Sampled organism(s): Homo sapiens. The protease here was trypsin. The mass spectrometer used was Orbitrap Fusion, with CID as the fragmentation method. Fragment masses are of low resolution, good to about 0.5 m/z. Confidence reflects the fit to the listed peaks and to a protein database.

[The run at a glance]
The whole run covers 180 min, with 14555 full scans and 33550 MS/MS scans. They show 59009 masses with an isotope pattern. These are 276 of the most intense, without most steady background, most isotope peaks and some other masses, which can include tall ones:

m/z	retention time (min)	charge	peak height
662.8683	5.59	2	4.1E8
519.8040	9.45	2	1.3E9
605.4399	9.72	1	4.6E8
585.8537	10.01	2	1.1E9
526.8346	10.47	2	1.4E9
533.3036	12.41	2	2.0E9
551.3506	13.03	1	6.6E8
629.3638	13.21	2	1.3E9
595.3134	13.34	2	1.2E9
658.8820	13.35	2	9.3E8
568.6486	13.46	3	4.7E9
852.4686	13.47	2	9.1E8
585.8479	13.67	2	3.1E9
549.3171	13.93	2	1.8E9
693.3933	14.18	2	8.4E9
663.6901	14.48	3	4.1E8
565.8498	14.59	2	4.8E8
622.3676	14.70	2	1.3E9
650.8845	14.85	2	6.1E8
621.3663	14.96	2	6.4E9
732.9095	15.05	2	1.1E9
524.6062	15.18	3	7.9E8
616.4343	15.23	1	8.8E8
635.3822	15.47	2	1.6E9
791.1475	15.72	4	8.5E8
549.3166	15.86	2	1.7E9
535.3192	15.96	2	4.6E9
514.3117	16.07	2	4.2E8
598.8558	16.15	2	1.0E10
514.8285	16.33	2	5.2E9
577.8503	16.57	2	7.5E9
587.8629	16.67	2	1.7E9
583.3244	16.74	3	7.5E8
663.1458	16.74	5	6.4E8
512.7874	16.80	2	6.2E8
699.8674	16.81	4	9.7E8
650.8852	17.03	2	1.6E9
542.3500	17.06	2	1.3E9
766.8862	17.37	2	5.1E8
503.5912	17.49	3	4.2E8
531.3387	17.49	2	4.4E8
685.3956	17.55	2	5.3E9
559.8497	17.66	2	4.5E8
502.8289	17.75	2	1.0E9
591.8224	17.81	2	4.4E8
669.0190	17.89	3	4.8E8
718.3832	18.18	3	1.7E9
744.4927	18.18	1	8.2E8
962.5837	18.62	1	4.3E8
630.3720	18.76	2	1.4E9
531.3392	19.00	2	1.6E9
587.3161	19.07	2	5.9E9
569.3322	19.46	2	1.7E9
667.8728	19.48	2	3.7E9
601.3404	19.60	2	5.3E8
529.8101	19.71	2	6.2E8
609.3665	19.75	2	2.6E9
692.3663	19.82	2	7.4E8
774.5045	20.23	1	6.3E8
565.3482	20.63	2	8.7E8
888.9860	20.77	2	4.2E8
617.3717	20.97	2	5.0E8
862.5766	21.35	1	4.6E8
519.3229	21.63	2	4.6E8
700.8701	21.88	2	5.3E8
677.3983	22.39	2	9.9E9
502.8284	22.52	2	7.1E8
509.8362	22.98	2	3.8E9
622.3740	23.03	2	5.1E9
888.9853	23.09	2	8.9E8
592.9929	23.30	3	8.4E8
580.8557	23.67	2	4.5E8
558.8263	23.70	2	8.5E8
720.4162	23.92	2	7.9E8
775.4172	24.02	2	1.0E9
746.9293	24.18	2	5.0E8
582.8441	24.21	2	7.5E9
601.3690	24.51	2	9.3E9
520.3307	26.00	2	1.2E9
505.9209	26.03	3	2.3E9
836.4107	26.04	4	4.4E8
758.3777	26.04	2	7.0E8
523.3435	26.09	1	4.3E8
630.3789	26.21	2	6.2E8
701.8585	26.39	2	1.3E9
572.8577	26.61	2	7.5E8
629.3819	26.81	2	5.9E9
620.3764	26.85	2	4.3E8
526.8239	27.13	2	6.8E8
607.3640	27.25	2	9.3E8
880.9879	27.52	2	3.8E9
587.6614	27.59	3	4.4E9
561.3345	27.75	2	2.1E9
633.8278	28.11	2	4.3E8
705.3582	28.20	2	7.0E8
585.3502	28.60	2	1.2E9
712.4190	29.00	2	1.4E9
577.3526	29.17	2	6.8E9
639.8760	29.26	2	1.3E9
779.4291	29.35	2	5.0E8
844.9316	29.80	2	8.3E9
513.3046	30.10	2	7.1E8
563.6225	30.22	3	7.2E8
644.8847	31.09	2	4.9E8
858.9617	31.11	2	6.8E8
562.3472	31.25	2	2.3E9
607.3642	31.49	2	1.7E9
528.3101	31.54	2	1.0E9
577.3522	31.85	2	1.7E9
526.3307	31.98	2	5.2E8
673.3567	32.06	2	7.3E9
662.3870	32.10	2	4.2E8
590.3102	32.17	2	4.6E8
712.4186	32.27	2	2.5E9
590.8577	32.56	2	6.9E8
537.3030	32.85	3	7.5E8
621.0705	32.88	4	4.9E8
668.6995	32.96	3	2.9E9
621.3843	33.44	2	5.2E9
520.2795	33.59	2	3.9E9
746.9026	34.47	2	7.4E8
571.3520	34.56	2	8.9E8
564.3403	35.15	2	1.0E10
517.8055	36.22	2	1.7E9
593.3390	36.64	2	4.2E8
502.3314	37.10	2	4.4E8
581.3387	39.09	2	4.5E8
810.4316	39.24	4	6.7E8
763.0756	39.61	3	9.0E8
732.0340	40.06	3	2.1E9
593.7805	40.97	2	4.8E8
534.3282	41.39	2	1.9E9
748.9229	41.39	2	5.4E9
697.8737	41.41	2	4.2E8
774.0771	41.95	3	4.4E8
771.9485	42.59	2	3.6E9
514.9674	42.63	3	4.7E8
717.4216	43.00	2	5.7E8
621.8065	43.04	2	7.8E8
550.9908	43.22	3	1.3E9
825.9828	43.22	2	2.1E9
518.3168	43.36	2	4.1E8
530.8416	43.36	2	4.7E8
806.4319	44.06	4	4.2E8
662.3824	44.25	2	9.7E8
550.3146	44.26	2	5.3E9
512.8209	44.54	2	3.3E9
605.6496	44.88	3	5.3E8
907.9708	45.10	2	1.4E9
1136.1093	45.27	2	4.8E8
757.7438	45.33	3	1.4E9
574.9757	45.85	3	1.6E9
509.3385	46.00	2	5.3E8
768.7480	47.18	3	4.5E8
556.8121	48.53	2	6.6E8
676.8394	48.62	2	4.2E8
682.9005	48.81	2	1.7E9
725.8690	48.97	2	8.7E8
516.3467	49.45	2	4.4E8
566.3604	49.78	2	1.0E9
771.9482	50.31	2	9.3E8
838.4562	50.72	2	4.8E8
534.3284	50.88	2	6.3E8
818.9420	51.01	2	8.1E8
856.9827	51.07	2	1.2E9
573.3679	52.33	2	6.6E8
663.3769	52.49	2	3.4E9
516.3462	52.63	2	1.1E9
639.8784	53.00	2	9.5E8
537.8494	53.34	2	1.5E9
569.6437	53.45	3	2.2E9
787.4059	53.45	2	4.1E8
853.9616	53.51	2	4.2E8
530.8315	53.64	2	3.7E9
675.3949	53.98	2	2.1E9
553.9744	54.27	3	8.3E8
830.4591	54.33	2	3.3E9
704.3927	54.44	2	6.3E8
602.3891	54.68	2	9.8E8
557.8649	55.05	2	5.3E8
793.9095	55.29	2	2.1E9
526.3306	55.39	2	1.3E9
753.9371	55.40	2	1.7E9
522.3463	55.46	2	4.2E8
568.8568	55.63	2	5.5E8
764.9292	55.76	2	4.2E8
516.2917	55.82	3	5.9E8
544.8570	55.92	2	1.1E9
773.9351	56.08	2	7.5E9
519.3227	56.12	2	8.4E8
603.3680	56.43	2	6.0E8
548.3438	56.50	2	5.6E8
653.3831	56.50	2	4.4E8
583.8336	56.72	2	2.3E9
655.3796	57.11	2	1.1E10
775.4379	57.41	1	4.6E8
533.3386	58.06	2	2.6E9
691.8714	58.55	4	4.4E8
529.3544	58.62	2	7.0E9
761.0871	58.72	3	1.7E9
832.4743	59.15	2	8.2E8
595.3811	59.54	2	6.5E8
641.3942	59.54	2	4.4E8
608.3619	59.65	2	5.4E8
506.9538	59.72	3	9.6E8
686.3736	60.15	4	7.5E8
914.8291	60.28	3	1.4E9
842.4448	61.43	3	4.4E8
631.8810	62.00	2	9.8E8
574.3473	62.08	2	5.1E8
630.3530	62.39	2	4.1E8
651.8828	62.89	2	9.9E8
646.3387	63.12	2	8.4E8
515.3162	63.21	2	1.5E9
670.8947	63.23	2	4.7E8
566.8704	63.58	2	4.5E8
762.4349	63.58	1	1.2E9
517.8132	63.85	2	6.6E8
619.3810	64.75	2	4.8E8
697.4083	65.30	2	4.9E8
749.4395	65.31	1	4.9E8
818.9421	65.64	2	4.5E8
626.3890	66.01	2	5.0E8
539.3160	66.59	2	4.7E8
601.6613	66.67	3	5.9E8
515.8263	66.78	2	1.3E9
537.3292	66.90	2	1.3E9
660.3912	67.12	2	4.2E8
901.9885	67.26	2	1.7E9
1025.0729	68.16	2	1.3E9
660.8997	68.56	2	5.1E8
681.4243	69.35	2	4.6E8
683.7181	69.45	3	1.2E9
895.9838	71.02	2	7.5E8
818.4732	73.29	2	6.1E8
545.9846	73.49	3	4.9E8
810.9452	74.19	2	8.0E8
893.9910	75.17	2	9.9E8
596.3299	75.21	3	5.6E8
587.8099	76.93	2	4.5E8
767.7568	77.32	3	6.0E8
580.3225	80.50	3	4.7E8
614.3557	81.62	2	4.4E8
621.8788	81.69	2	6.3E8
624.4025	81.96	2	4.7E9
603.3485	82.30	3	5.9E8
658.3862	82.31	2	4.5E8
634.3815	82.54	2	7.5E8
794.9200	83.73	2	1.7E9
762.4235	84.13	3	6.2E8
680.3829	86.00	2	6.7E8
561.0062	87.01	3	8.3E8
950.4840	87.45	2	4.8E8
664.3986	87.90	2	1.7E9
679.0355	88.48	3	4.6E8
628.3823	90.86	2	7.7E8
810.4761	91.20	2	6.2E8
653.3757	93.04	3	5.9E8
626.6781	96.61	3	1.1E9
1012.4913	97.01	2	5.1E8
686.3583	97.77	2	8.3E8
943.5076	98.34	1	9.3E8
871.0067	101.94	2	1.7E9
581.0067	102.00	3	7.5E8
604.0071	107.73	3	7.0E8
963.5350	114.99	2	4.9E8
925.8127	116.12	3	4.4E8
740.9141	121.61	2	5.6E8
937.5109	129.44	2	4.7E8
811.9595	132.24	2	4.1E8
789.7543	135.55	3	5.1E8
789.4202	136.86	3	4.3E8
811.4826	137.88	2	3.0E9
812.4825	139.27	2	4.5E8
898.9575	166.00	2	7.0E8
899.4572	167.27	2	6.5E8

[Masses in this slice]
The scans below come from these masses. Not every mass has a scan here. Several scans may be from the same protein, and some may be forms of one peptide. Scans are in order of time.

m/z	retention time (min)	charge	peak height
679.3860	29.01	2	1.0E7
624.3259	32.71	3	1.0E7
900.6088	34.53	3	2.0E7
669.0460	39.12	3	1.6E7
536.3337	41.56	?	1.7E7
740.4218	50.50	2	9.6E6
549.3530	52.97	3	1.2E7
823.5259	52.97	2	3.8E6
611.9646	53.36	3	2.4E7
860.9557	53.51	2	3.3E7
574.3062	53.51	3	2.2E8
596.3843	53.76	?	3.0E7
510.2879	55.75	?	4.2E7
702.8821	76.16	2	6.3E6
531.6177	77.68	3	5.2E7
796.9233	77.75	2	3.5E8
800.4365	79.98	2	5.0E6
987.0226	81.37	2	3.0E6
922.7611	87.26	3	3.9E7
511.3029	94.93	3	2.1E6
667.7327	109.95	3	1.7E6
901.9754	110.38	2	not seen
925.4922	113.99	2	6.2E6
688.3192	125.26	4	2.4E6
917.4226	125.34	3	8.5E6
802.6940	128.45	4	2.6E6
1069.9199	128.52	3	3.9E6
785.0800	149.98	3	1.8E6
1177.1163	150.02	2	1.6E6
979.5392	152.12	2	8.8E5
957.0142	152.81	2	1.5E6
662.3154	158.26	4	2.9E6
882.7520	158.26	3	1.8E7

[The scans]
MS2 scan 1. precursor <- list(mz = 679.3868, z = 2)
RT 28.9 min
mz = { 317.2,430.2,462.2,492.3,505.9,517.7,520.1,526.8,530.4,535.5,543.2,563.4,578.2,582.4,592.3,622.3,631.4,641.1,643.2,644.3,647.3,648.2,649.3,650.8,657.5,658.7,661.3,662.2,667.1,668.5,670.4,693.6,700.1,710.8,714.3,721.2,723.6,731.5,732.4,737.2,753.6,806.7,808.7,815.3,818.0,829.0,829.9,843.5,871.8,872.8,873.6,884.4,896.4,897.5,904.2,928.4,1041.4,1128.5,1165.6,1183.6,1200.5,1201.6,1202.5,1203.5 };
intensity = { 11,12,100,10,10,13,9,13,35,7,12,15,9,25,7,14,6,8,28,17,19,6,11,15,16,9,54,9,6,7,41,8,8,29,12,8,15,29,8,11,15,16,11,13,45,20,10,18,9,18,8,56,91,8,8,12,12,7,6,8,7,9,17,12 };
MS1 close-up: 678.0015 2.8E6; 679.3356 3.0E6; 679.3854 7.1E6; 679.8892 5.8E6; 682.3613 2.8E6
Match: [TMT6plex]-SILTHDSSIR
How sure: 99%
Other contenders: n/a
Protein: Fibrinogen gamma chain (FGG, P02679)
What each peak is:
| m/z | ion |
|---|---|
| 462.2 | y4 |
| 896.4 | b6 |
| 670.4 | precursor-H2O(2+) |
| 815.3 | y7 |
| 928.4 | y8 |
| 714.3 | y6 |
| 543.2 | b3 |
| 1041.4 | y9 |
| 430.2 | b2 |
| 317.2 | b1 |
| 897.5 | b6 13C |
| 1183.6 | b9 |
| 592.3 | b9(2+) |
| 1165.6 | b9-H2O |

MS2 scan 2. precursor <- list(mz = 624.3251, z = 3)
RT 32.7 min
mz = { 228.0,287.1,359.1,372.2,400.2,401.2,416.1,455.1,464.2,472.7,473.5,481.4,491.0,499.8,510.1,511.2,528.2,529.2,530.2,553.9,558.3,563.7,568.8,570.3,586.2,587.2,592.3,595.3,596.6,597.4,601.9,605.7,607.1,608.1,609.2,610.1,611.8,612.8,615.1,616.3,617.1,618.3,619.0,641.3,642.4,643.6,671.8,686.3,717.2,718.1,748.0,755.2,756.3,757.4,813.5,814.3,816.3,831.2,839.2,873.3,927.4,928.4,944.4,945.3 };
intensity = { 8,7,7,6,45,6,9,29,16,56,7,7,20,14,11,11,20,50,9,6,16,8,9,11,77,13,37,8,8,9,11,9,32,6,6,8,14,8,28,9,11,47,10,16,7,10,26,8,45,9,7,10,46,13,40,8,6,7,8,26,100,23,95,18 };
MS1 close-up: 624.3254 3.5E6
Match: not identified

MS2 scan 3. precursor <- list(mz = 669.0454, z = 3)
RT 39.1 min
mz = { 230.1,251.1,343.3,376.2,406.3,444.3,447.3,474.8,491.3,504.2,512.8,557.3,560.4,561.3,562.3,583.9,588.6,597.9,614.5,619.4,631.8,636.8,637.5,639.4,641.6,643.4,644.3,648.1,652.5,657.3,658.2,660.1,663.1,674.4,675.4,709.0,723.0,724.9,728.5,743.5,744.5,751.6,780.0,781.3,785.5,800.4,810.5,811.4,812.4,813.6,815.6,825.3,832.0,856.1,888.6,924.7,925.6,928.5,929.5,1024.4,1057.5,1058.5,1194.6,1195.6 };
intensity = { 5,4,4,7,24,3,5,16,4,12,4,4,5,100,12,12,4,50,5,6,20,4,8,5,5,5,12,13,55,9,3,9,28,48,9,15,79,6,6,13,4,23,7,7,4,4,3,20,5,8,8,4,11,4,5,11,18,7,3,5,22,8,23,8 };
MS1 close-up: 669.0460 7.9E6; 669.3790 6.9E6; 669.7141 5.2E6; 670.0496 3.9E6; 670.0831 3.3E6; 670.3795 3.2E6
Match: [TMT6plex]-LTIGEGQQ[Deamidated]HHLGGAK[TMT6plex]
How sure: 65%
Other contenders: [TMT6plex]-LTIGEGQ[Deamidated]QHHLGGAK[TMT6plex] (35%)
Localization is not certain.
Protein: Fibrinogen gamma chain (FGG, P02679)
What each peak is, assuming the first:
| m/z | ion |
|---|---|
| 561.3 | y4 |
| 723.0 | b11(2+) |
| 597.9 | b9(2+) |
| 674.4 | y5 |
| 663.1 | precursor-H2O(3+) |
| 406.3 | y6(2+) |
| 1194.6 | b9 |
| 751.6 | b12(2+) |
| 1057.5 | b8 |
| 811.4 | y6 |
| 631.8 | y10(2+) |
| 474.8 | y7(2+) |
| 743.5 | b5 |
| 562.3 | y4 13C |
| 504.2 | y3 |
| 832.0 | y14(2+) |
| 657.3 | y5-NH3 or b10-H2O(2+) |
| 675.4 | y5 13C |
| 815.6 | b14(2+) |
| 1058.5 | b8 13C |
| 1195.6 | b9 13C |
| 928.5 | b7 |
| 780.0 | b13(2+) |
| 376.2 | y1 |
| 781.3 | y13(2+) |
| 724.9 | y12(2+) |
| 614.5 | b4 |
| 447.3 | y2 |
| 812.4 | y6 13C |
| 557.3 | b3 |
| 800.4 | b6 |
| 343.3 | b1 |
| 744.5 | b5 13C |
| 444.3 | b2 |
| 929.5 | b7 13C |

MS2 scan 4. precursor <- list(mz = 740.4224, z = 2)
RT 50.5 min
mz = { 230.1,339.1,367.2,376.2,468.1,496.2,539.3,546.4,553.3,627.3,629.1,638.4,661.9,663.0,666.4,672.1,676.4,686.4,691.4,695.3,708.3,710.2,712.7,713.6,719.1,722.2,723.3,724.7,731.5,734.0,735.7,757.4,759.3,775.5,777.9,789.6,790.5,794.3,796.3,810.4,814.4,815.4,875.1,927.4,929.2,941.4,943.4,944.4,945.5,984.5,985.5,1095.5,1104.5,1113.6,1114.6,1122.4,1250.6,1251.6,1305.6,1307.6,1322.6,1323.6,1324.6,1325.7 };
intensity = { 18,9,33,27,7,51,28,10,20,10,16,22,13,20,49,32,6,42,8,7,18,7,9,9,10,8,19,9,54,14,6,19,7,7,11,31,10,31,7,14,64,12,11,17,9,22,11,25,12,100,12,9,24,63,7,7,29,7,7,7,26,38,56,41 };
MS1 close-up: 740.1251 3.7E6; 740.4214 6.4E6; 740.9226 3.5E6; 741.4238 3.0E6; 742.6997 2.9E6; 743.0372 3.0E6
Match: [TMT6plex]-HEGLGAFYK[TMT6plex]
How sure: 99%
Other contenders: n/a
Protein: Mitochondrial adenyl nucleotide antiporter SLC25A24 (SLC25A24, Q6NUK1)
What each peak is:
| m/z | ion |
|---|---|
| 984.5 | y7 |
| 814.4 | y5 |
| 1113.6 | y8 |
| 731.5 | precursor-H2O(2+) |
| 496.2 | b2 |
| 666.4 | b4 |
| 686.4 | y3 |
| 367.2 | b1 |
| 794.3 | b6 |
| 539.3 | y2 |
| 376.2 | y1 |
| 1104.5 | b8 |
| 941.4 | b7 |
| 553.3 | b3 |
| 723.3 | b5 |
| 757.4 | y4 |
| 927.4 | y6 |
| 815.4 | y5 13C |
| 985.5 | y7 13C |
| 339.1 | a1 |
| 1114.6 | y8 13C |
| 468.1 | a2 |
| 695.3 | a5 |

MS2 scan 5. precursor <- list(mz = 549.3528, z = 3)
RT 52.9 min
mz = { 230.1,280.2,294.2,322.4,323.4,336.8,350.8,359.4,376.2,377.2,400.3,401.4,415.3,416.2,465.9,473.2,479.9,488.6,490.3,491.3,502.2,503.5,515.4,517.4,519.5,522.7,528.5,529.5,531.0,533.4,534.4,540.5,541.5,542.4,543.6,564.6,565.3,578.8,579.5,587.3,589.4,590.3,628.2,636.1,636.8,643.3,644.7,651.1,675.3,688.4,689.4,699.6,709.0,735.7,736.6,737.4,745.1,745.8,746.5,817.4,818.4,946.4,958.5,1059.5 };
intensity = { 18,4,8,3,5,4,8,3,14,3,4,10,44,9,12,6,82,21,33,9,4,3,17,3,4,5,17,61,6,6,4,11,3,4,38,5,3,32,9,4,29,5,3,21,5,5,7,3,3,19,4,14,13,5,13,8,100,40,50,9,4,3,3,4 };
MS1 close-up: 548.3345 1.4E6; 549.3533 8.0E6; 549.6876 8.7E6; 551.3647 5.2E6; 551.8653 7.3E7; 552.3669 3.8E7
Match: [TMT6plex]-K[TMT6plex]LEEVVNK[TMT6plex]
How sure: 99%
Other contenders: n/a
Protein: Zinc finger CCCH domain-containing protein 15 (ZC3H15, Q8WU90)
What each peak is:
| m/z | ion |
|---|---|
| 479.9 | b4(2+) |
| 529.5 | b5(2+) |
| 415.3 | b3(2+) |
| 543.6 | precursor-H2O(3+) |
| 490.3 | y2 |
| 578.8 | b6(2+) |
| 589.4 | y3 |
| 636.1 | b7(2+) |
| 688.4 | y4 |
| 376.2 | y1 |
| 817.4 | y5 |
| 491.3 | y2 13C |
| 294.2 | b1(2+) |
| 350.8 | b2(2+) |
| 473.2 | y2-NH3 |
| 590.3 | y3 13C |
| 587.3 | b1 |
| 818.4 | y5 13C |
| 689.4 | y4 13C |
| 377.2 | y1 13C |
| 958.5 | b4 |
| 946.4 | y6 |

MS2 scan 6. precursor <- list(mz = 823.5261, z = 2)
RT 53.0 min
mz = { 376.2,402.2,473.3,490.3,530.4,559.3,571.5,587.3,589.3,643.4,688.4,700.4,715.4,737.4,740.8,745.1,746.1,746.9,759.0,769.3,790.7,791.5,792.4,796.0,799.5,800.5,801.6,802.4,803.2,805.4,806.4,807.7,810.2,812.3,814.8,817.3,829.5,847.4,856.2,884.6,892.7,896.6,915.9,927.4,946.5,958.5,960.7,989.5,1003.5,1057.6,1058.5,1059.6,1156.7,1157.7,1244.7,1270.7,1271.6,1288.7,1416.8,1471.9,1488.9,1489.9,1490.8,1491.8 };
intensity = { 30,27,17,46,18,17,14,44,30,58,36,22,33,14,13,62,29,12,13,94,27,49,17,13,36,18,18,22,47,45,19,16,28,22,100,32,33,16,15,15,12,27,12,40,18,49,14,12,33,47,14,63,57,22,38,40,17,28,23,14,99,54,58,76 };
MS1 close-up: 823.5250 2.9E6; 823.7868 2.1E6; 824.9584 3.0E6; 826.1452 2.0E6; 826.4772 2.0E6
Same neutral mass as scan 5, at another charge and at about the same time. Recurring here: that scan's b1, b4, y1, y2, y3, y4, y5 and y6.
Match: [TMT6plex]-K[TMT6plex]LEEVVNK[TMT6plex]
How sure: 99%
Other contenders: n/a
Protein: Zinc finger CCCH domain-containing protein 15 (ZC3H15, Q8WU90)
What each peak is:
| m/z | ion |
|---|---|
| 814.8 | precursor-H2O(2+) |
| 1059.6 | y7 |
| 1156.7 | b6 |
| 958.5 | b4 |
| 1057.6 | b5 |
| 490.3 | y2 |
| 587.3 | b1 |
| 1270.7 | b7 |
| 688.4 | y4 |
| 829.5 | b3 |
| 817.3 | y5 |
| 589.3 | y3 |
| 376.2 | y1 |
| 700.4 | b2 |
| 1157.7 | b6 13C |
| 946.5 | y6 |
| 530.4 | y7(2+) |
| 559.3 | a1 |
| 473.3 | y2-NH3 |
| 1271.6 | b7 13C |
| 1058.5 | b5 13C |

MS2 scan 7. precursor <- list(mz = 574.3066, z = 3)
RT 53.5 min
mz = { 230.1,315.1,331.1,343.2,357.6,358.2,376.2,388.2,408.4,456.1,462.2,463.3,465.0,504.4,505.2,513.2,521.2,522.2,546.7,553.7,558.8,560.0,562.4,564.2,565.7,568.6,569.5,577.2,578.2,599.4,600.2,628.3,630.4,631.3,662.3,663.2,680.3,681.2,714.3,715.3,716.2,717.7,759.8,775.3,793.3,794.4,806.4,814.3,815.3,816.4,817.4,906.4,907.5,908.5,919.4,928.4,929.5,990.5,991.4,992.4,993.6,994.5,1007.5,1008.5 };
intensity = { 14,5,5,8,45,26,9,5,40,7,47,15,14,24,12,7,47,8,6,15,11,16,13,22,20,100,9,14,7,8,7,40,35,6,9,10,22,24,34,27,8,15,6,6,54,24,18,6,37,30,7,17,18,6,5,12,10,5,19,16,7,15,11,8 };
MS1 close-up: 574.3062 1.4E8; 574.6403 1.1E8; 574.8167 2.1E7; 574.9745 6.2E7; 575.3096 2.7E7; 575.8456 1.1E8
Against scan 1, this peptide measures about 363.14 Da heavier. The peaks in common include that scan's y4, y6, y7 and y8. Shifted by that mass: that scan's b1 to 680.3 (b4 here), b2 to 793.3 (b5 here), b3 to 906.4 (b6 here).
Match: [TMT6plex]-YEASILTHDSSIR
How sure: 99%
Other contenders: n/a
Protein: Fibrinogen gamma chain (FGG, P02679)
What each peak is:
| m/z | ion |
|---|---|
| 568.6 | precursor-H2O(3+) |
| 793.3 | b5 |
| 521.2 | y9(2+) |
| 462.2 | y4 |
| 357.6 | y6(2+) |
| 408.4 | y7(2+) |
| 815.3 | y7 |
| 630.4 | b9(2+) |
| 714.3 | y6 |
| 794.4 | b5 13C |
| 504.4 | b7(2+) |
| 680.3 | b4 |
| 906.4 | b6 |
| 463.3 | y4 13C |
| 577.2 | y5 |
| 928.4 | y8 |
| 1007.5 | b7 |
| 662.3 | b4-H2O |
| 1008.5 | b7 13C |
| 775.3 | b5-H2O |

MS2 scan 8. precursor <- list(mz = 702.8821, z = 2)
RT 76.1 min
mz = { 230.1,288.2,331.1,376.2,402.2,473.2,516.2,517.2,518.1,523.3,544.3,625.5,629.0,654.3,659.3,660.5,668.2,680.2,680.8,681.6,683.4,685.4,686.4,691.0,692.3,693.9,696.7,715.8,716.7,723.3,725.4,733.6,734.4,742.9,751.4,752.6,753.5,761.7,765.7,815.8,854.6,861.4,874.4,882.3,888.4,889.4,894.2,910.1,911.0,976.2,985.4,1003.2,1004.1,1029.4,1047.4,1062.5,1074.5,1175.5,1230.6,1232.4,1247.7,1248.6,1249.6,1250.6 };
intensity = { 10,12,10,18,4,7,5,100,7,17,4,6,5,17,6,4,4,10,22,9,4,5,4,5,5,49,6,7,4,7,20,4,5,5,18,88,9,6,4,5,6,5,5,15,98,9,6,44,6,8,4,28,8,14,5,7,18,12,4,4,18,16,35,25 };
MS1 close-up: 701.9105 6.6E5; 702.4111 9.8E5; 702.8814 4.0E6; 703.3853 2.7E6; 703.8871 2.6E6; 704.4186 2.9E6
Match: [TMT6plex]-TADYAMFK[TMT6plex]
How sure: 99%
Other contenders: n/a
Protein: Fibrinogen gamma chain (FGG, P02679)
What each peak is:
| m/z | ion |
|---|---|
| 517.2 | b3 |
| 888.4 | y5 |
| 693.9 | precursor-H2O(2+) |
| 725.4 | y4 |
| 751.4 | b5 |
| 1074.5 | y7 |
| 376.2 | y1 |
| 523.3 | y2 |
| 654.3 | y3 |
| 882.3 | b6 |
| 1029.4 | b7 |
| 680.2 | b4 |
| 331.1 | b1 |
| 889.4 | y5 13C |
| 723.3 | a5 |
| 518.1 | b3 13C |
| 402.2 | b2 |
| 985.4 | y6-H2O |

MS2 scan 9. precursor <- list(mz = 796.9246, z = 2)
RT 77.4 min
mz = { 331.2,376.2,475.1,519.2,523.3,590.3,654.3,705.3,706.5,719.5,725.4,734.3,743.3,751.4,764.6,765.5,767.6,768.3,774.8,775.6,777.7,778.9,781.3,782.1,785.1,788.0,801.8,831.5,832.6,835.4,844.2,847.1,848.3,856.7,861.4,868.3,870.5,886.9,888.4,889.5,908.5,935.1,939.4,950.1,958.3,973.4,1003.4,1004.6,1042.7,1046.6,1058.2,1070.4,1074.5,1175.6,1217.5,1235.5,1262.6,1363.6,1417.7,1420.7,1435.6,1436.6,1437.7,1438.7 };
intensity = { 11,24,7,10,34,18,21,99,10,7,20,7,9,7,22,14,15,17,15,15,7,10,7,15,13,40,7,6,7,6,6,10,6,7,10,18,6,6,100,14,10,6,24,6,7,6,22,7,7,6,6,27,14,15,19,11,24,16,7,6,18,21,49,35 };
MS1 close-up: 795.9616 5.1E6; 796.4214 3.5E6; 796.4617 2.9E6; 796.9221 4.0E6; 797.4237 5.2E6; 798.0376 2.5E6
Relative to scan 8, this peptide measures about 188.09 Da heavier. Shared peaks include scan 8's b1, y1, y2, y3, y4, y5 and y7. Shifted by that mass: that scan's b2 to 590.3 (b4 here), b3 to 705.3 (b5 here), b4 to 868.3 (b6 here), b5 to 939.4 (b7 here), b6 to 1070.4 (b8 here).
Match: [TMT6plex]-TSTADYAMFK[TMT6plex]
How sure: 99%
Other contenders: n/a
Protein: Fibrinogen gamma chain (FGG, P02679)
What each peak is:
| m/z | ion |
|---|---|
| 888.4 | y5 |
| 705.3 | b5 |
| 788.0 | precursor-H2O(2+) |
| 523.3 | y2 |
| 1070.4 | b8 |
| 939.4 | b7 |
| 376.2 | y1 |
| 1262.6 | y9 |
| 1003.4 | y6 |
| 654.3 | y3 |
| 725.4 | y4 |
| 1217.5 | b9 |
| 868.3 | b6 |
| 590.3 | b4 |
| 1175.6 | y8 |
| 1074.5 | y7 |
| 889.5 | y5 13C |
| 331.2 | b1 |
| 519.2 | b3 |
| 706.5 | b5 13C |
| 1004.6 | y6 13C |

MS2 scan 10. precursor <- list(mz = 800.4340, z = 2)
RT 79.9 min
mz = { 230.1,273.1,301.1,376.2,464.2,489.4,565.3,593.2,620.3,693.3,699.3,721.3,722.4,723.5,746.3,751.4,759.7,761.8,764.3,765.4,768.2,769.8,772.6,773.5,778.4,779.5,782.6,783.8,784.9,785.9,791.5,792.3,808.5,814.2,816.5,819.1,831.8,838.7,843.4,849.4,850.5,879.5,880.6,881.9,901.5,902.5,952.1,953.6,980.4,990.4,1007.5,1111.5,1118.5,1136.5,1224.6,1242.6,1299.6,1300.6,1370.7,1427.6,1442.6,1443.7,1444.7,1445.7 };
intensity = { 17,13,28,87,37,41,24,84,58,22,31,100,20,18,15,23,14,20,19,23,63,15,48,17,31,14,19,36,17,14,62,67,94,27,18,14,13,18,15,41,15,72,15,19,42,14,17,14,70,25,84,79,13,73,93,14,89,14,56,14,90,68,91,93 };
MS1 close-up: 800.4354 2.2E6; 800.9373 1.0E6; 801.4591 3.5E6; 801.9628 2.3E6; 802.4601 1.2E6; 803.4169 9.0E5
Match: [TMT6plex]-AYEQAGMMLK[TMT6plex]
How sure: 99%
Other contenders: n/a
Protein: Gamma-soluble NSF attachment protein (NAPG, Q99747)
What each peak is:
| m/z | ion |
|---|---|
| 721.3 | b4 |
| 808.5 | y5 |
| 1224.6 | b9 |
| 1299.6 | y9 |
| 376.2 | y1 |
| 1007.5 | y7 |
| 593.2 | b3 |
| 1111.5 | b8 |
| 1136.5 | y8 |
| 879.5 | y6 |
| 980.4 | b7 |
| 792.3 | b5 |
| 791.5 | precursor-H2O(2+) |
| 620.3 | y3 |
| 849.4 | b6 |
| 489.4 | y2 |
| 464.2 | b2 |
| 301.1 | b1 |
| 990.4 | y7-NH3 |
| 565.3 | a3 |
| 751.4 | y4 |
| 693.3 | a4 |
| 722.4 | b4 13C |
| 764.3 | a5 |
| 850.5 | b6 13C |
| 880.6 | y6 13C |
| 1300.6 | y9 13C |
| 1118.5 | y8-H2O |
| 273.1 | a1 |

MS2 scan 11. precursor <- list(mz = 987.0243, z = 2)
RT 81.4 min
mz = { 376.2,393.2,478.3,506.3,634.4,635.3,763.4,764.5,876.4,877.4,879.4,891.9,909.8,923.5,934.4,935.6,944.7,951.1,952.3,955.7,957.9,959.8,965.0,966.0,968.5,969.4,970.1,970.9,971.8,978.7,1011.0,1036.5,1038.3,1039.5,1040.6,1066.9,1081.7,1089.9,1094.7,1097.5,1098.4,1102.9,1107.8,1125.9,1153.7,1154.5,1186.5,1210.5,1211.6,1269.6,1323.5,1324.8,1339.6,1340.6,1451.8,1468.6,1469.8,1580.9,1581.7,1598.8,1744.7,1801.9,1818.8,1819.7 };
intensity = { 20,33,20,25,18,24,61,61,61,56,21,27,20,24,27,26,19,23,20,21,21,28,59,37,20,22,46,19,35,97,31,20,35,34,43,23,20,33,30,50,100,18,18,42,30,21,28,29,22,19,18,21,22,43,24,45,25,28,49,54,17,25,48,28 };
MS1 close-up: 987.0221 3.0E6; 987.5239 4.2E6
Match: [TMT6plex]-YLQEIYNSNN[Deamidated]QK[TMT6plex]
How sure: 50%
Other contenders: [TMT6plex]-YLQEIYN[Deamidated]SNNQK[TMT6plex] (25%); [TMT6plex]-YLQEIYNSN[Deamidated]NQK[TMT6plex] (15%); [TMT6plex]-YLQEIYNSNNQ[Deamidated]K[TMT6plex] (10%)
Localization is not certain.
Protein: Fibrinogen gamma chain (FGG, P02679)
What each peak is, assuming the first:
| m/z | ion |
|---|---|
| 876.4 | b5 |
| 763.4 | b4 |
| 1097.5 | y7 |
| 393.2 | b1 |
| 1153.7 | b7 |
| 1210.5 | y8 |
| 1580.9 | y11 |
| 934.4 | y6 |
| 506.3 | b2 |
| 1339.6 | y9 |
| 1211.6 | y8 13C |
| 1154.5 | b7 13C |
| 376.2 | y1 |
| 478.3 | a2 |
| 634.4 | b3 |

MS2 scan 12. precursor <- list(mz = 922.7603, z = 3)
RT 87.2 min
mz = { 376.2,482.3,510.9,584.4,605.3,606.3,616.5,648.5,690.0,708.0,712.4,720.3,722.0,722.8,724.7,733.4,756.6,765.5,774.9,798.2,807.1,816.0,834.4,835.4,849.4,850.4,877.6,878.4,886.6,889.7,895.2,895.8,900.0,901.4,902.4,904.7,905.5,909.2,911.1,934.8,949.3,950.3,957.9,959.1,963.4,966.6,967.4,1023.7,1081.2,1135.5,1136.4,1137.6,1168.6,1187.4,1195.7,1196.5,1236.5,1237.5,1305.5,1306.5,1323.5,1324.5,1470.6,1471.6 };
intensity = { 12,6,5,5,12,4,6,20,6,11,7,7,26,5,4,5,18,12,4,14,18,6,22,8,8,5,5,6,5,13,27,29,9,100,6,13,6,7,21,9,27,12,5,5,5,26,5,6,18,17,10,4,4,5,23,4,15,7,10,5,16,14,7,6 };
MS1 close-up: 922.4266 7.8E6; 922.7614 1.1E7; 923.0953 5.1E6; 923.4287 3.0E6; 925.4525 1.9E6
Match: [TMT6plex]-FFTSHNGM[Oxidation]QFSTWDNDNDK[TMT6plex] at M+1
How sure: 90%
Other contenders: n/a
Protein: Fibrinogen gamma chain (FGG, P02679)
What each peak is:
| m/z | ion |
|---|---|
| 949.3 | y6 |
| 722.0 | b10(2+) |
| 966.6 | b14(2+) |
| 1195.7 | b18(2+) |
| 834.4 | y5 |
| 648.5 | b9(2+) |
| 1081.2 | b16(2+) |
| 1135.5 | y7 |
| 1323.5 | y9 |
| 1236.5 | y8 |
| 1324.5 | y9 13C |
| 950.3 | y6 13C |
| 376.2 | y1 |
| 605.3 | y3 |
| 765.5 | b11(2+) |
| 1136.4 | y7 13C |
| 900.0 | b13-H2O(2+) |
| 849.4 | b5 |
| 835.4 | y5 13C |
| 1470.6 | y10 |
| 712.4 | b4 |
| 720.3 | y4 |
| 1237.5 | y8 13C |
| 482.3 | b6(2+) |
| 1471.6 | y10 13C |
| 816.0 | b12(2+) |
| 510.9 | b7(2+) |
| 850.4 | b5 13C |
| 584.4 | b8(2+) |
| 963.4 | b6 |
| 606.3 | y3 13C |

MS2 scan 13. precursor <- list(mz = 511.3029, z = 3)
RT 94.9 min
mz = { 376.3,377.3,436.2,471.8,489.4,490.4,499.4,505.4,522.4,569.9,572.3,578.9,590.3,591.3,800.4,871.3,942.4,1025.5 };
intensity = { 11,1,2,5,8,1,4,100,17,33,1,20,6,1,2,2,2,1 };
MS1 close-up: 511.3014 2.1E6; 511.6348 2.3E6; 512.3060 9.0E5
Match: [TMT6plex]-PNMIDAATLK[TMT6plex]
How sure: 99%
Other contenders: n/a
Protein: Fibrinogen gamma chain (FGG, P02679)
What each peak is:
| m/z | ion |
|---|---|
| 505.4 | precursor-H2O(3+) |
| 569.9 | b9-H2O(2+) |
| 578.9 | b9(2+) |
| 522.4 | b8(2+) |
| 376.3 | y1 |
| 489.4 | y2 |
| 590.3 | y3 |
| 436.2 | b6(2+) |
| 800.4 | b5 |
| 942.4 | b7 |
| 871.3 | b6 |
| 572.3 | b3 |
| 490.4 | y2 13C |
| 591.3 | y3 13C |
| 377.3 | y1 13C |

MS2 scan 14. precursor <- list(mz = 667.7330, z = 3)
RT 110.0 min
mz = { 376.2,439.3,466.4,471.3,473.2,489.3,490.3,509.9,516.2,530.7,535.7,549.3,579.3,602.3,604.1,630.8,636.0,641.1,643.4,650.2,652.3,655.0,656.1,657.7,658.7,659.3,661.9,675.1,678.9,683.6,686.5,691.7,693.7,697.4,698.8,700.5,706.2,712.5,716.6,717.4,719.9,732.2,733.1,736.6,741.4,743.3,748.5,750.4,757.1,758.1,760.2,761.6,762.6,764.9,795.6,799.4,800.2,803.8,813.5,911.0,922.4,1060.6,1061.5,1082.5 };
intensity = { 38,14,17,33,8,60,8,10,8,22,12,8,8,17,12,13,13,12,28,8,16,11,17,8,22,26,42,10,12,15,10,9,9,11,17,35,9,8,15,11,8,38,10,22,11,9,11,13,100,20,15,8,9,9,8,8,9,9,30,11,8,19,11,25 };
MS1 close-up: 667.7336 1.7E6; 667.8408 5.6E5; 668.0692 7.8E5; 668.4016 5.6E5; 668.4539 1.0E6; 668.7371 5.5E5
Match: [TMT6plex]-AGK[TMT6plex]LIEN[Deamidated]VDPEK[TMT6plex]
How sure: 90%
Other contenders: n/a
Protein: Gamma-soluble NSF attachment protein (NAPG, Q99747)
What each peak is:
| m/z | ion |
|---|---|
| 661.9 | precursor-H2O(3+) |
| 376.2 | y1 |
| 700.5 | b9(2+) |
| 471.3 | b5(2+) |
| 813.5 | b11(2+) or y10-H2O(2+) |
| 530.7 | y7(2+) |
| 1060.6 | y7 |
| 466.4 | y6(2+) |
| 602.3 | y3 |
| 697.4 | b3-H2O |
| 1061.5 | y7 13C |
| 799.4 | y5-NH3 |

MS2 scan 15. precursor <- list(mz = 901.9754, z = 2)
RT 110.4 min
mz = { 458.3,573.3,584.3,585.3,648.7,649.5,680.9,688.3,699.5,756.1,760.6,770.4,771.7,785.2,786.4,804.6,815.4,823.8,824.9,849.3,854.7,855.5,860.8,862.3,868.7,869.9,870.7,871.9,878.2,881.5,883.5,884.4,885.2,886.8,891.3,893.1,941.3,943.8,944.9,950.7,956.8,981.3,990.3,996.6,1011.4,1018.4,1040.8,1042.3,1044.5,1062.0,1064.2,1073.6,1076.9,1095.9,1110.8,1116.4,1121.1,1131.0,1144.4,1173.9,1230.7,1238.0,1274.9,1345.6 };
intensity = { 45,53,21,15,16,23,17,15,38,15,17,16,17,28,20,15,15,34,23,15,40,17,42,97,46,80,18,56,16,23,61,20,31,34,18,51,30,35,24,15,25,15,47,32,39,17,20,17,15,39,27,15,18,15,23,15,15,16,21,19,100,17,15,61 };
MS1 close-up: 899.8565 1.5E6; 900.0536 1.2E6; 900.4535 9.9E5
Match: [TMT6plex]-LSMWDRPDDLIGR
How sure: 98%
Other contenders: n/a
Protein: Transcription elongation regulator 1 (TCERG1, O14776)
What each peak is:
| m/z | ion |
|---|---|
| 1230.7 | b8 |
| 862.3 | b5 |
| 1345.6 | b9 |
| 573.3 | y5 |
| 893.1 | precursor-H2O(2+) |
| 458.3 | y4 |
| 941.3 | y8 |
| 785.2 | y7 |
| 1018.4 | b6 |
| 688.3 | y6 |

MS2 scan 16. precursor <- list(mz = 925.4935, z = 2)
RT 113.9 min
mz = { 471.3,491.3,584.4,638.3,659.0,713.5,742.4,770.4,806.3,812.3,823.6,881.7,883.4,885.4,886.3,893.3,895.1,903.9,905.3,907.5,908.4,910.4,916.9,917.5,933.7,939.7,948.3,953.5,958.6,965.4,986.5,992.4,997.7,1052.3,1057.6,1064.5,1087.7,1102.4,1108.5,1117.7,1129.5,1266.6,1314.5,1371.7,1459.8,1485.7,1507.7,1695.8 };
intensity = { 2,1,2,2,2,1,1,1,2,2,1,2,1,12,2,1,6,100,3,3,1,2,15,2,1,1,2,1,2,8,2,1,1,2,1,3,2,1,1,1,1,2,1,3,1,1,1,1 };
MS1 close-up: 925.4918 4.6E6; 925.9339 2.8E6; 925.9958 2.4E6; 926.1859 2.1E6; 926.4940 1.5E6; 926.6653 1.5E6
Match: [TMT6plex]-LQIWDTAGQ[Deamidated]ERFR
How sure: 65%
Other contenders: [TMT6plex]-LQIWDTAGQER[Deamidated]FR (10%)
Localization is not certain.
Protein: Ras-related protein Rab-1A (RAB1A, P62820) (or a close relative), if the peptide is right
What each peak is, assuming the first:
| m/z | ion |
|---|---|
| 885.4 | b5 |
| 965.4 | y8 |
| 471.3 | b2 |
| 948.3 | y8-NH3 |
| 986.5 | b6 |
| 886.3 | b5 13C |
| 1057.6 | b7 |

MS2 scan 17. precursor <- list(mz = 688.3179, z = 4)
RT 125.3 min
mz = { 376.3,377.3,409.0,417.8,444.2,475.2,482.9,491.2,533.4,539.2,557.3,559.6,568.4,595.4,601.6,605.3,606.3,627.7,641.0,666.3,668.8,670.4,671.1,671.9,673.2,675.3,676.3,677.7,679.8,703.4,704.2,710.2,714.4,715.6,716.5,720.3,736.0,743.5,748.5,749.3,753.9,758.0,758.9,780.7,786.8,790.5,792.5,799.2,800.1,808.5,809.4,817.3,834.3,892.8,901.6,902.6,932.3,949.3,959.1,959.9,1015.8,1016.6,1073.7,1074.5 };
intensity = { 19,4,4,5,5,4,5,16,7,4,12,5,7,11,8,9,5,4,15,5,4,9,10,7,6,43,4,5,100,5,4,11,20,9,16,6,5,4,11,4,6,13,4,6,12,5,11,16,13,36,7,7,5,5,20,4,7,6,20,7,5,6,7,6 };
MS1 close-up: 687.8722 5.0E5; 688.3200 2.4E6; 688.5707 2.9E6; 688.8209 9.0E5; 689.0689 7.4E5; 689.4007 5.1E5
Match: [TMT6plex]-FFTSHN[Deamidated]GMQFSTWDNDNDK[TMT6plex]
How sure: 90%
Other contenders: n/a
Protein: Fibrinogen gamma chain (FGG, P02679)
What each peak is:
| m/z | ion |
|---|---|
| 808.5 | b12(2+) |
| 901.6 | b13(2+) |
| 959.1 | b14(2+) |
| 714.4 | b10(2+) |
| 376.3 | y1 |
| 491.2 | y2 |
| 641.0 | b9(2+) |
| 758.0 | b11(2+) |
| 605.3 | y3 |
| 720.3 | y4 |
| 949.3 | y6 |
| 834.3 | y5 |
| 736.0 | y10(2+) |

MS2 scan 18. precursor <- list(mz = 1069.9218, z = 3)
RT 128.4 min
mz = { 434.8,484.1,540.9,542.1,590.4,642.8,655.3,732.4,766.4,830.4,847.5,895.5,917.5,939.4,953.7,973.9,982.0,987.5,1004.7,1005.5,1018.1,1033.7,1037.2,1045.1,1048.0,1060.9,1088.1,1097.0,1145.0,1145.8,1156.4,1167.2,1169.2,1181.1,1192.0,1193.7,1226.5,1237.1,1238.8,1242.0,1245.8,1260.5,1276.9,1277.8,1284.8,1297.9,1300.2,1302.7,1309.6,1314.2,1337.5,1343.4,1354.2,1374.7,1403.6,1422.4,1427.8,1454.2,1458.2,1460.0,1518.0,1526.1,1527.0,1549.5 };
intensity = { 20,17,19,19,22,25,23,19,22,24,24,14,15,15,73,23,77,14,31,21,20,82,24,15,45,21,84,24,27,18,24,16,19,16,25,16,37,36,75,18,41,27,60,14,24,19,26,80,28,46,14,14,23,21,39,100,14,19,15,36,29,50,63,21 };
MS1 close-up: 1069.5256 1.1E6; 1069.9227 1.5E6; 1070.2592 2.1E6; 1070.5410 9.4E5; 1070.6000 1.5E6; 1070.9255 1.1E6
Match: [TMT6plex]-AIQLTYNPDESSK[TMT6plex]PNMIDAATLK[TMT6plex]
How sure: 99%
Other contenders: n/a
Protein: Fibrinogen gamma chain (FGG, P02679)
What each peak is:
| m/z | ion |
|---|---|
| 1088.1 | y16(2+) |
| 1033.7 | b7 |
| 1302.7 | y10 |
| 982.0 | y14(2+) |
| 1238.8 | b18(2+) |
| 953.7 | b13(2+) |
| 1276.9 | y19(2+) |
| 1245.8 | b9 |
| 1226.5 | y18(2+) |
| 1309.6 | b20(2+) |
| 830.4 | y11(2+) or y6-NH3 |
| 1284.8 | y10-H2O |
| 847.5 | y6 |
| 655.3 | b4 or y14(3+) |
| 590.4 | y3 |
| 1374.7 | b10 |
| 732.4 | y5 |
| 1454.2 | y22(2+) |
| 1181.1 | b17(2+) |
| 917.5 | y13(2+) |

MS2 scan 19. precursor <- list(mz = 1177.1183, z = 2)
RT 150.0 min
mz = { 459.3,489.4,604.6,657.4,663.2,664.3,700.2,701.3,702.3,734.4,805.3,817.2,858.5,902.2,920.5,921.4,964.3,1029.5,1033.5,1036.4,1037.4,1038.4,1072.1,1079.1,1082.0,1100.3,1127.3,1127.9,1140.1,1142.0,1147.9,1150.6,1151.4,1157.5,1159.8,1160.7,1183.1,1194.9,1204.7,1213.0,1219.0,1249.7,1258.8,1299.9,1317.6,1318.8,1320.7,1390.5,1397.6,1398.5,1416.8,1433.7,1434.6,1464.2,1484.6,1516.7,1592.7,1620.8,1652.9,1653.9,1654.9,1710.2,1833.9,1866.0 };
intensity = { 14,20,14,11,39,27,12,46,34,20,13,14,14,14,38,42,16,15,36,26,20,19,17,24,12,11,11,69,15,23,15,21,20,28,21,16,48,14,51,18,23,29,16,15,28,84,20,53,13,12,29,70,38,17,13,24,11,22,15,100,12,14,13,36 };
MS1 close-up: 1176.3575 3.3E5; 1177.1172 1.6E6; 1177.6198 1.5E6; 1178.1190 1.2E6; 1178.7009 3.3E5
Match: [TMT6plex]-ASTPN[Deamidated]GYDNGIIWATWK[TMT6plex]
How sure: 98%
Other contenders: n/a
Protein: Fibrinogen gamma chain (FGG, P02679)
What each peak is:
| m/z | ion |
|---|---|
| 1433.7 | b12 |
| 701.3 | b5 |
| 921.4 | b7 |
| 663.2 | y3 |
| 1434.6 | b12 13C |
| 920.5 | y5 |
| 1033.5 | y6 |
| 1317.6 | y9 |
| 1036.4 | b8 |
| 1150.6 | b9 |
| 734.4 | y4 |
| 1320.7 | b11 |
| 1037.4 | b8 13C |
| 1652.9 | y12 |

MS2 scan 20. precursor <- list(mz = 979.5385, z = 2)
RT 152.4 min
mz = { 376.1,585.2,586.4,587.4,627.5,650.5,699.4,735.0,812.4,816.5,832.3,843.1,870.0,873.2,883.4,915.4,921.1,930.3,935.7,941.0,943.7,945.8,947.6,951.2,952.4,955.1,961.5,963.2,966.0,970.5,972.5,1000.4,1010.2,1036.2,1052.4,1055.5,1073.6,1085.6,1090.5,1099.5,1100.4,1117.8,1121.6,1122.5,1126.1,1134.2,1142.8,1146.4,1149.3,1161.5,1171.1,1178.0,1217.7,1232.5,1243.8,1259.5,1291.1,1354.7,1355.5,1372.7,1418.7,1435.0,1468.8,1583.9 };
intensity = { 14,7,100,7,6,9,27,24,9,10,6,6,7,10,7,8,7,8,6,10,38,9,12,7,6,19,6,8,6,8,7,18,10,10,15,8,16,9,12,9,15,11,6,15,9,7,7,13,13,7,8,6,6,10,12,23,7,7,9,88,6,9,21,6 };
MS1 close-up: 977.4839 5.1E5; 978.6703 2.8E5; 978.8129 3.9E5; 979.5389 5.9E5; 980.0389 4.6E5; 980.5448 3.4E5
Match: unknown

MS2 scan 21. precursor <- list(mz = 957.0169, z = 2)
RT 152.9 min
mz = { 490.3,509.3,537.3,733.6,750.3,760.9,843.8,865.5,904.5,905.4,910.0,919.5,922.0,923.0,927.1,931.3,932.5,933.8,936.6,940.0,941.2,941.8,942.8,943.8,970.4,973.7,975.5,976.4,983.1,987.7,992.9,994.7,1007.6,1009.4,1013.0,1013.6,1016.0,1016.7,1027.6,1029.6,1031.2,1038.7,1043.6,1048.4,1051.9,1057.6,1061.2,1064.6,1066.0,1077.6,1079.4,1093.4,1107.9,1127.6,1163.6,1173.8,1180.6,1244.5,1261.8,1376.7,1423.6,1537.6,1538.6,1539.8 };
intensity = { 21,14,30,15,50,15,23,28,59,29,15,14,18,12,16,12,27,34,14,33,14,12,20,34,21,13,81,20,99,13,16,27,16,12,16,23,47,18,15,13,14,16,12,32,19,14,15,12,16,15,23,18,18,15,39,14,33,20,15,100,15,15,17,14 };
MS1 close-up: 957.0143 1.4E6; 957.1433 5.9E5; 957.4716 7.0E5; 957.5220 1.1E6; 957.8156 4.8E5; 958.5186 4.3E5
Match: [TMT6plex]-GSYPVWEDFINK[TMT6plex]
How sure: 99%
Other contenders: n/a
Protein: Protein MTSS 1 (MTSS1, O43312)
What each peak is:
| m/z | ion |
|---|---|
| 1376.7 | y9 |
| 750.3 | y4 |
| 1163.6 | b8 |
| 1180.6 | y7 |
| 1048.4 | b7 |
| 537.3 | b3 |
| 865.5 | y5 |
| 490.3 | y2 |
| 1423.6 | b10 |
| 919.5 | b6 |
| 1539.8 | y10 |
| 509.3 | a3 |

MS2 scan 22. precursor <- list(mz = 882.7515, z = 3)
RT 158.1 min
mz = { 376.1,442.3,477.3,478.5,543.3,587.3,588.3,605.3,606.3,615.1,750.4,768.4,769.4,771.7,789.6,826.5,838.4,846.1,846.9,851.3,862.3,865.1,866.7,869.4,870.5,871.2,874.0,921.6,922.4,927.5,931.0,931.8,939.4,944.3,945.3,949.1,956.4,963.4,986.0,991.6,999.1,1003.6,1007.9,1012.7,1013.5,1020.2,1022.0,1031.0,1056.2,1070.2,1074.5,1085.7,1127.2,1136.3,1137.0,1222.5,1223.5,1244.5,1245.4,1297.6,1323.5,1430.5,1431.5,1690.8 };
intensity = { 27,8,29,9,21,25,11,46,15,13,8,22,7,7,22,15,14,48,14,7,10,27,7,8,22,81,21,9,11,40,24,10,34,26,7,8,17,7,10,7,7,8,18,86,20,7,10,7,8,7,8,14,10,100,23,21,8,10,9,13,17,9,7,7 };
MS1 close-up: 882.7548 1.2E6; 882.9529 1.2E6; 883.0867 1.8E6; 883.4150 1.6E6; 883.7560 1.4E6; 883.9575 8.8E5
Match: FGSYC[Carbamidomethyl]PTTC[Carbamidomethyl]GIADFLSTYQTK[TMT6plex]
How sure: 99%
Other contenders: n/a
Protein: Fibrinogen gamma chain (FGG, P02679)
What each peak is:
| m/z | ion |
|---|---|
| 1136.3 | b20(2+) |
| 1012.7 | b18-H2O(2+) |
| 846.1 | b15(2+) |
| 605.3 | y3 |
| 477.3 | y2 |
| 376.1 | y1 |
| 587.3 | y3-H2O |
| 931.0 | b17-H2O(2+) |
| 768.4 | y4 |
| 789.6 | b14(2+) |
| 956.4 | y6 |
| 606.3 | y3 13C |
| 1085.7 | b19(2+) |
| 615.1 | b5 |
| 1244.5 | b11 |
| 1127.2 | b20-H2O(2+) |
| 1245.4 | b11 13C |
| 1430.5 | b13 |
| 478.5 | y2 13C |
| 1074.5 | b9 |
| 869.4 | y5 |
| 750.4 | y4-H2O |
| 866.7 | y13(2+) |
| 1690.8 | b15 |
| 1431.5 | b13 13C |
| 769.4 | y4 13C |

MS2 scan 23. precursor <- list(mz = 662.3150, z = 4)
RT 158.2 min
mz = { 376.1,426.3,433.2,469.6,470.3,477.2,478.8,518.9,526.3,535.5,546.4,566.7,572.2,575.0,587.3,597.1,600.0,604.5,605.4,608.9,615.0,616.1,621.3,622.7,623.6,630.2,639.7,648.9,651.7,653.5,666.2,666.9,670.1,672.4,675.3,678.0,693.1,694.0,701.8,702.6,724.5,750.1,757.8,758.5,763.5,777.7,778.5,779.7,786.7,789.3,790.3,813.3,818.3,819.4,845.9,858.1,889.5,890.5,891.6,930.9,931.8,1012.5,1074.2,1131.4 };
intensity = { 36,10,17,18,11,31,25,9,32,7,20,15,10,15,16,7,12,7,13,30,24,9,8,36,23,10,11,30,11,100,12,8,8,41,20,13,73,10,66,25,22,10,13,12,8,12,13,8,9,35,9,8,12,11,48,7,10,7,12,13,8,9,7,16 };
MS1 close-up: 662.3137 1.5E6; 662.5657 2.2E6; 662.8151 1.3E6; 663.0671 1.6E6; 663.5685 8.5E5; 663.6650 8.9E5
The same neutral mass as scan 22, at another charge and at about the same time. The peaks in common include scan 22's b5, b9, b14(2+), b15(2+), y1, y2 and y3.
Match: FGSYC[Carbamidomethyl]PTTC[Carbamidomethyl]GIADFLSTYQTK[TMT6plex]
How sure: 99%
Other contenders: n/a
Protein: Fibrinogen gamma chain (FGG, P02679)
What each peak is:
| m/z | ion |
|---|---|
| 701.8 | y10(2+) |
| 845.9 | b15(2+) |
| 376.1 | y1 |
| 622.7 | b11(2+) |
| 789.3 | b14(2+) |
| 477.2 | y2 |
| 608.9 | y8(2+) |
| 478.8 | y6(2+) |
| 615.0 | b5 |
| 1131.4 | b10 |
| 587.3 | y3-H2O or a5 |
| 930.9 | b17-H2O(2+) |
| 605.4 | y3 |
| 889.5 | b16(2+) |
| 1012.5 | b18-H2O(2+) |
| 786.7 | y12(2+) |
| 616.1 | b5 13C |
| 813.3 | b7 |
| 1074.2 | b9 |
| 535.5 | y7(2+) |
| 597.1 | b5-H2O |
| 858.1 | y13-H2O(2+) |

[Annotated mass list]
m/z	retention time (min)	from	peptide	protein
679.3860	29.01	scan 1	[TMT6plex]-SILTHDSSIR	FGG
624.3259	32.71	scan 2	unlabelled	-
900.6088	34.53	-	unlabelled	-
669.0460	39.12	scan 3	[TMT6plex]-LTIGEGQQ[Deamidated]HHLGGAK[TMT6plex] (site uncertain)	FGG
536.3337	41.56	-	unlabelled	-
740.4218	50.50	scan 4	[TMT6plex]-HEGLGAFYK[TMT6plex]	SLC25A24
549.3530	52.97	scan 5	[TMT6plex]-K[TMT6plex]LEEVVNK[TMT6plex]	ZC3H15
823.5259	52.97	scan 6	[TMT6plex]-K[TMT6plex]LEEVVNK[TMT6plex]	ZC3H15
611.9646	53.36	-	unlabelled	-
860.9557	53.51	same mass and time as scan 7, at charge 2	[TMT6plex]-YEASILTHDSSIR	FGG
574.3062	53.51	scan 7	[TMT6plex]-YEASILTHDSSIR	FGG
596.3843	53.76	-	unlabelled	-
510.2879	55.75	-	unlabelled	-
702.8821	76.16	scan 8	[TMT6plex]-TADYAMFK[TMT6plex]	FGG
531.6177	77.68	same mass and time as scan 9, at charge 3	[TMT6plex]-TSTADYAMFK[TMT6plex]	FGG
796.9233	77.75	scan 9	[TMT6plex]-TSTADYAMFK[TMT6plex]	FGG
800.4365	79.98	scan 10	[TMT6plex]-AYEQAGMMLK[TMT6plex]	NAPG
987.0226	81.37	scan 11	[TMT6plex]-YLQEIYNSNN[Deamidated]QK[TMT6plex] (site uncertain)	FGG
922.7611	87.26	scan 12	[TMT6plex]-FFTSHNGM[Oxidation]QFSTWDNDNDK[TMT6plex] at M+1	FGG
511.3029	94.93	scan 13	[TMT6plex]-PNMIDAATLK[TMT6plex]	FGG
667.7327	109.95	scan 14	[TMT6plex]-AGK[TMT6plex]LIEN[Deamidated]VDPEK[TMT6plex]	NAPG
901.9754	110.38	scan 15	[TMT6plex]-LSMWDRPDDLIGR	TCERG1
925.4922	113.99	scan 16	[TMT6plex]-LQIWDTAGQ[Deamidated]ERFR (uncertain)	RAB1A (or a close relative), if the peptide is right
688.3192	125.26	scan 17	[TMT6plex]-FFTSHN[Deamidated]GMQFSTWDNDNDK[TMT6plex]	FGG
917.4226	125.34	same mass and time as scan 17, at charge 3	[TMT6plex]-FFTSHN[Deamidated]GMQFSTWDNDNDK[TMT6plex]	FGG
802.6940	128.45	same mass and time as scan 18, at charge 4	[TMT6plex]-AIQLTYNPDESSK[TMT6plex]PNMIDAATLK[TMT6plex]	FGG
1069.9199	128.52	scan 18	[TMT6plex]-AIQLTYNPDESSK[TMT6plex]PNMIDAATLK[TMT6plex]	FGG
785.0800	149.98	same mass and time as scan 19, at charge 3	[TMT6plex]-ASTPN[Deamidated]GYDNGIIWATWK[TMT6plex]	FGG
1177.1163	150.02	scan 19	[TMT6plex]-ASTPN[Deamidated]GYDNGIIWATWK[TMT6plex]	FGG
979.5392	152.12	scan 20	unlabelled	-
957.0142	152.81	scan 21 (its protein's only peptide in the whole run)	[TMT6plex]-GSYPVWEDFINK[TMT6plex]	MTSS1 (rests on one peptide)
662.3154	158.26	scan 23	FGSYC[Carbamidomethyl]PTTC[Carbamidomethyl]GIADFLSTYQTK[TMT6plex]	FGG
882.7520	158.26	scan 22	FGSYC[Carbamidomethyl]PTTC[Carbamidomethyl]GIADFLSTYQTK[TMT6plex]	FGG

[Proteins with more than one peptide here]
- Scans 1, 3, 7, 8, 9, 11, 12, 13, 17, 18, 19, 22 and 23: 11 peptides of Fibrinogen gamma chain (FGG, P02679). These scans cover residues 41-61, 89-111, 122-146, 283-292, 329-347, 383-399 and 418-432 of its 453 residues.
- Scans 10 and 14: 2 peptides of Gamma-soluble NSF attachment protein (NAPG, Q99747). These scans cover residues 77-86 and 121-132 of its 312 residues.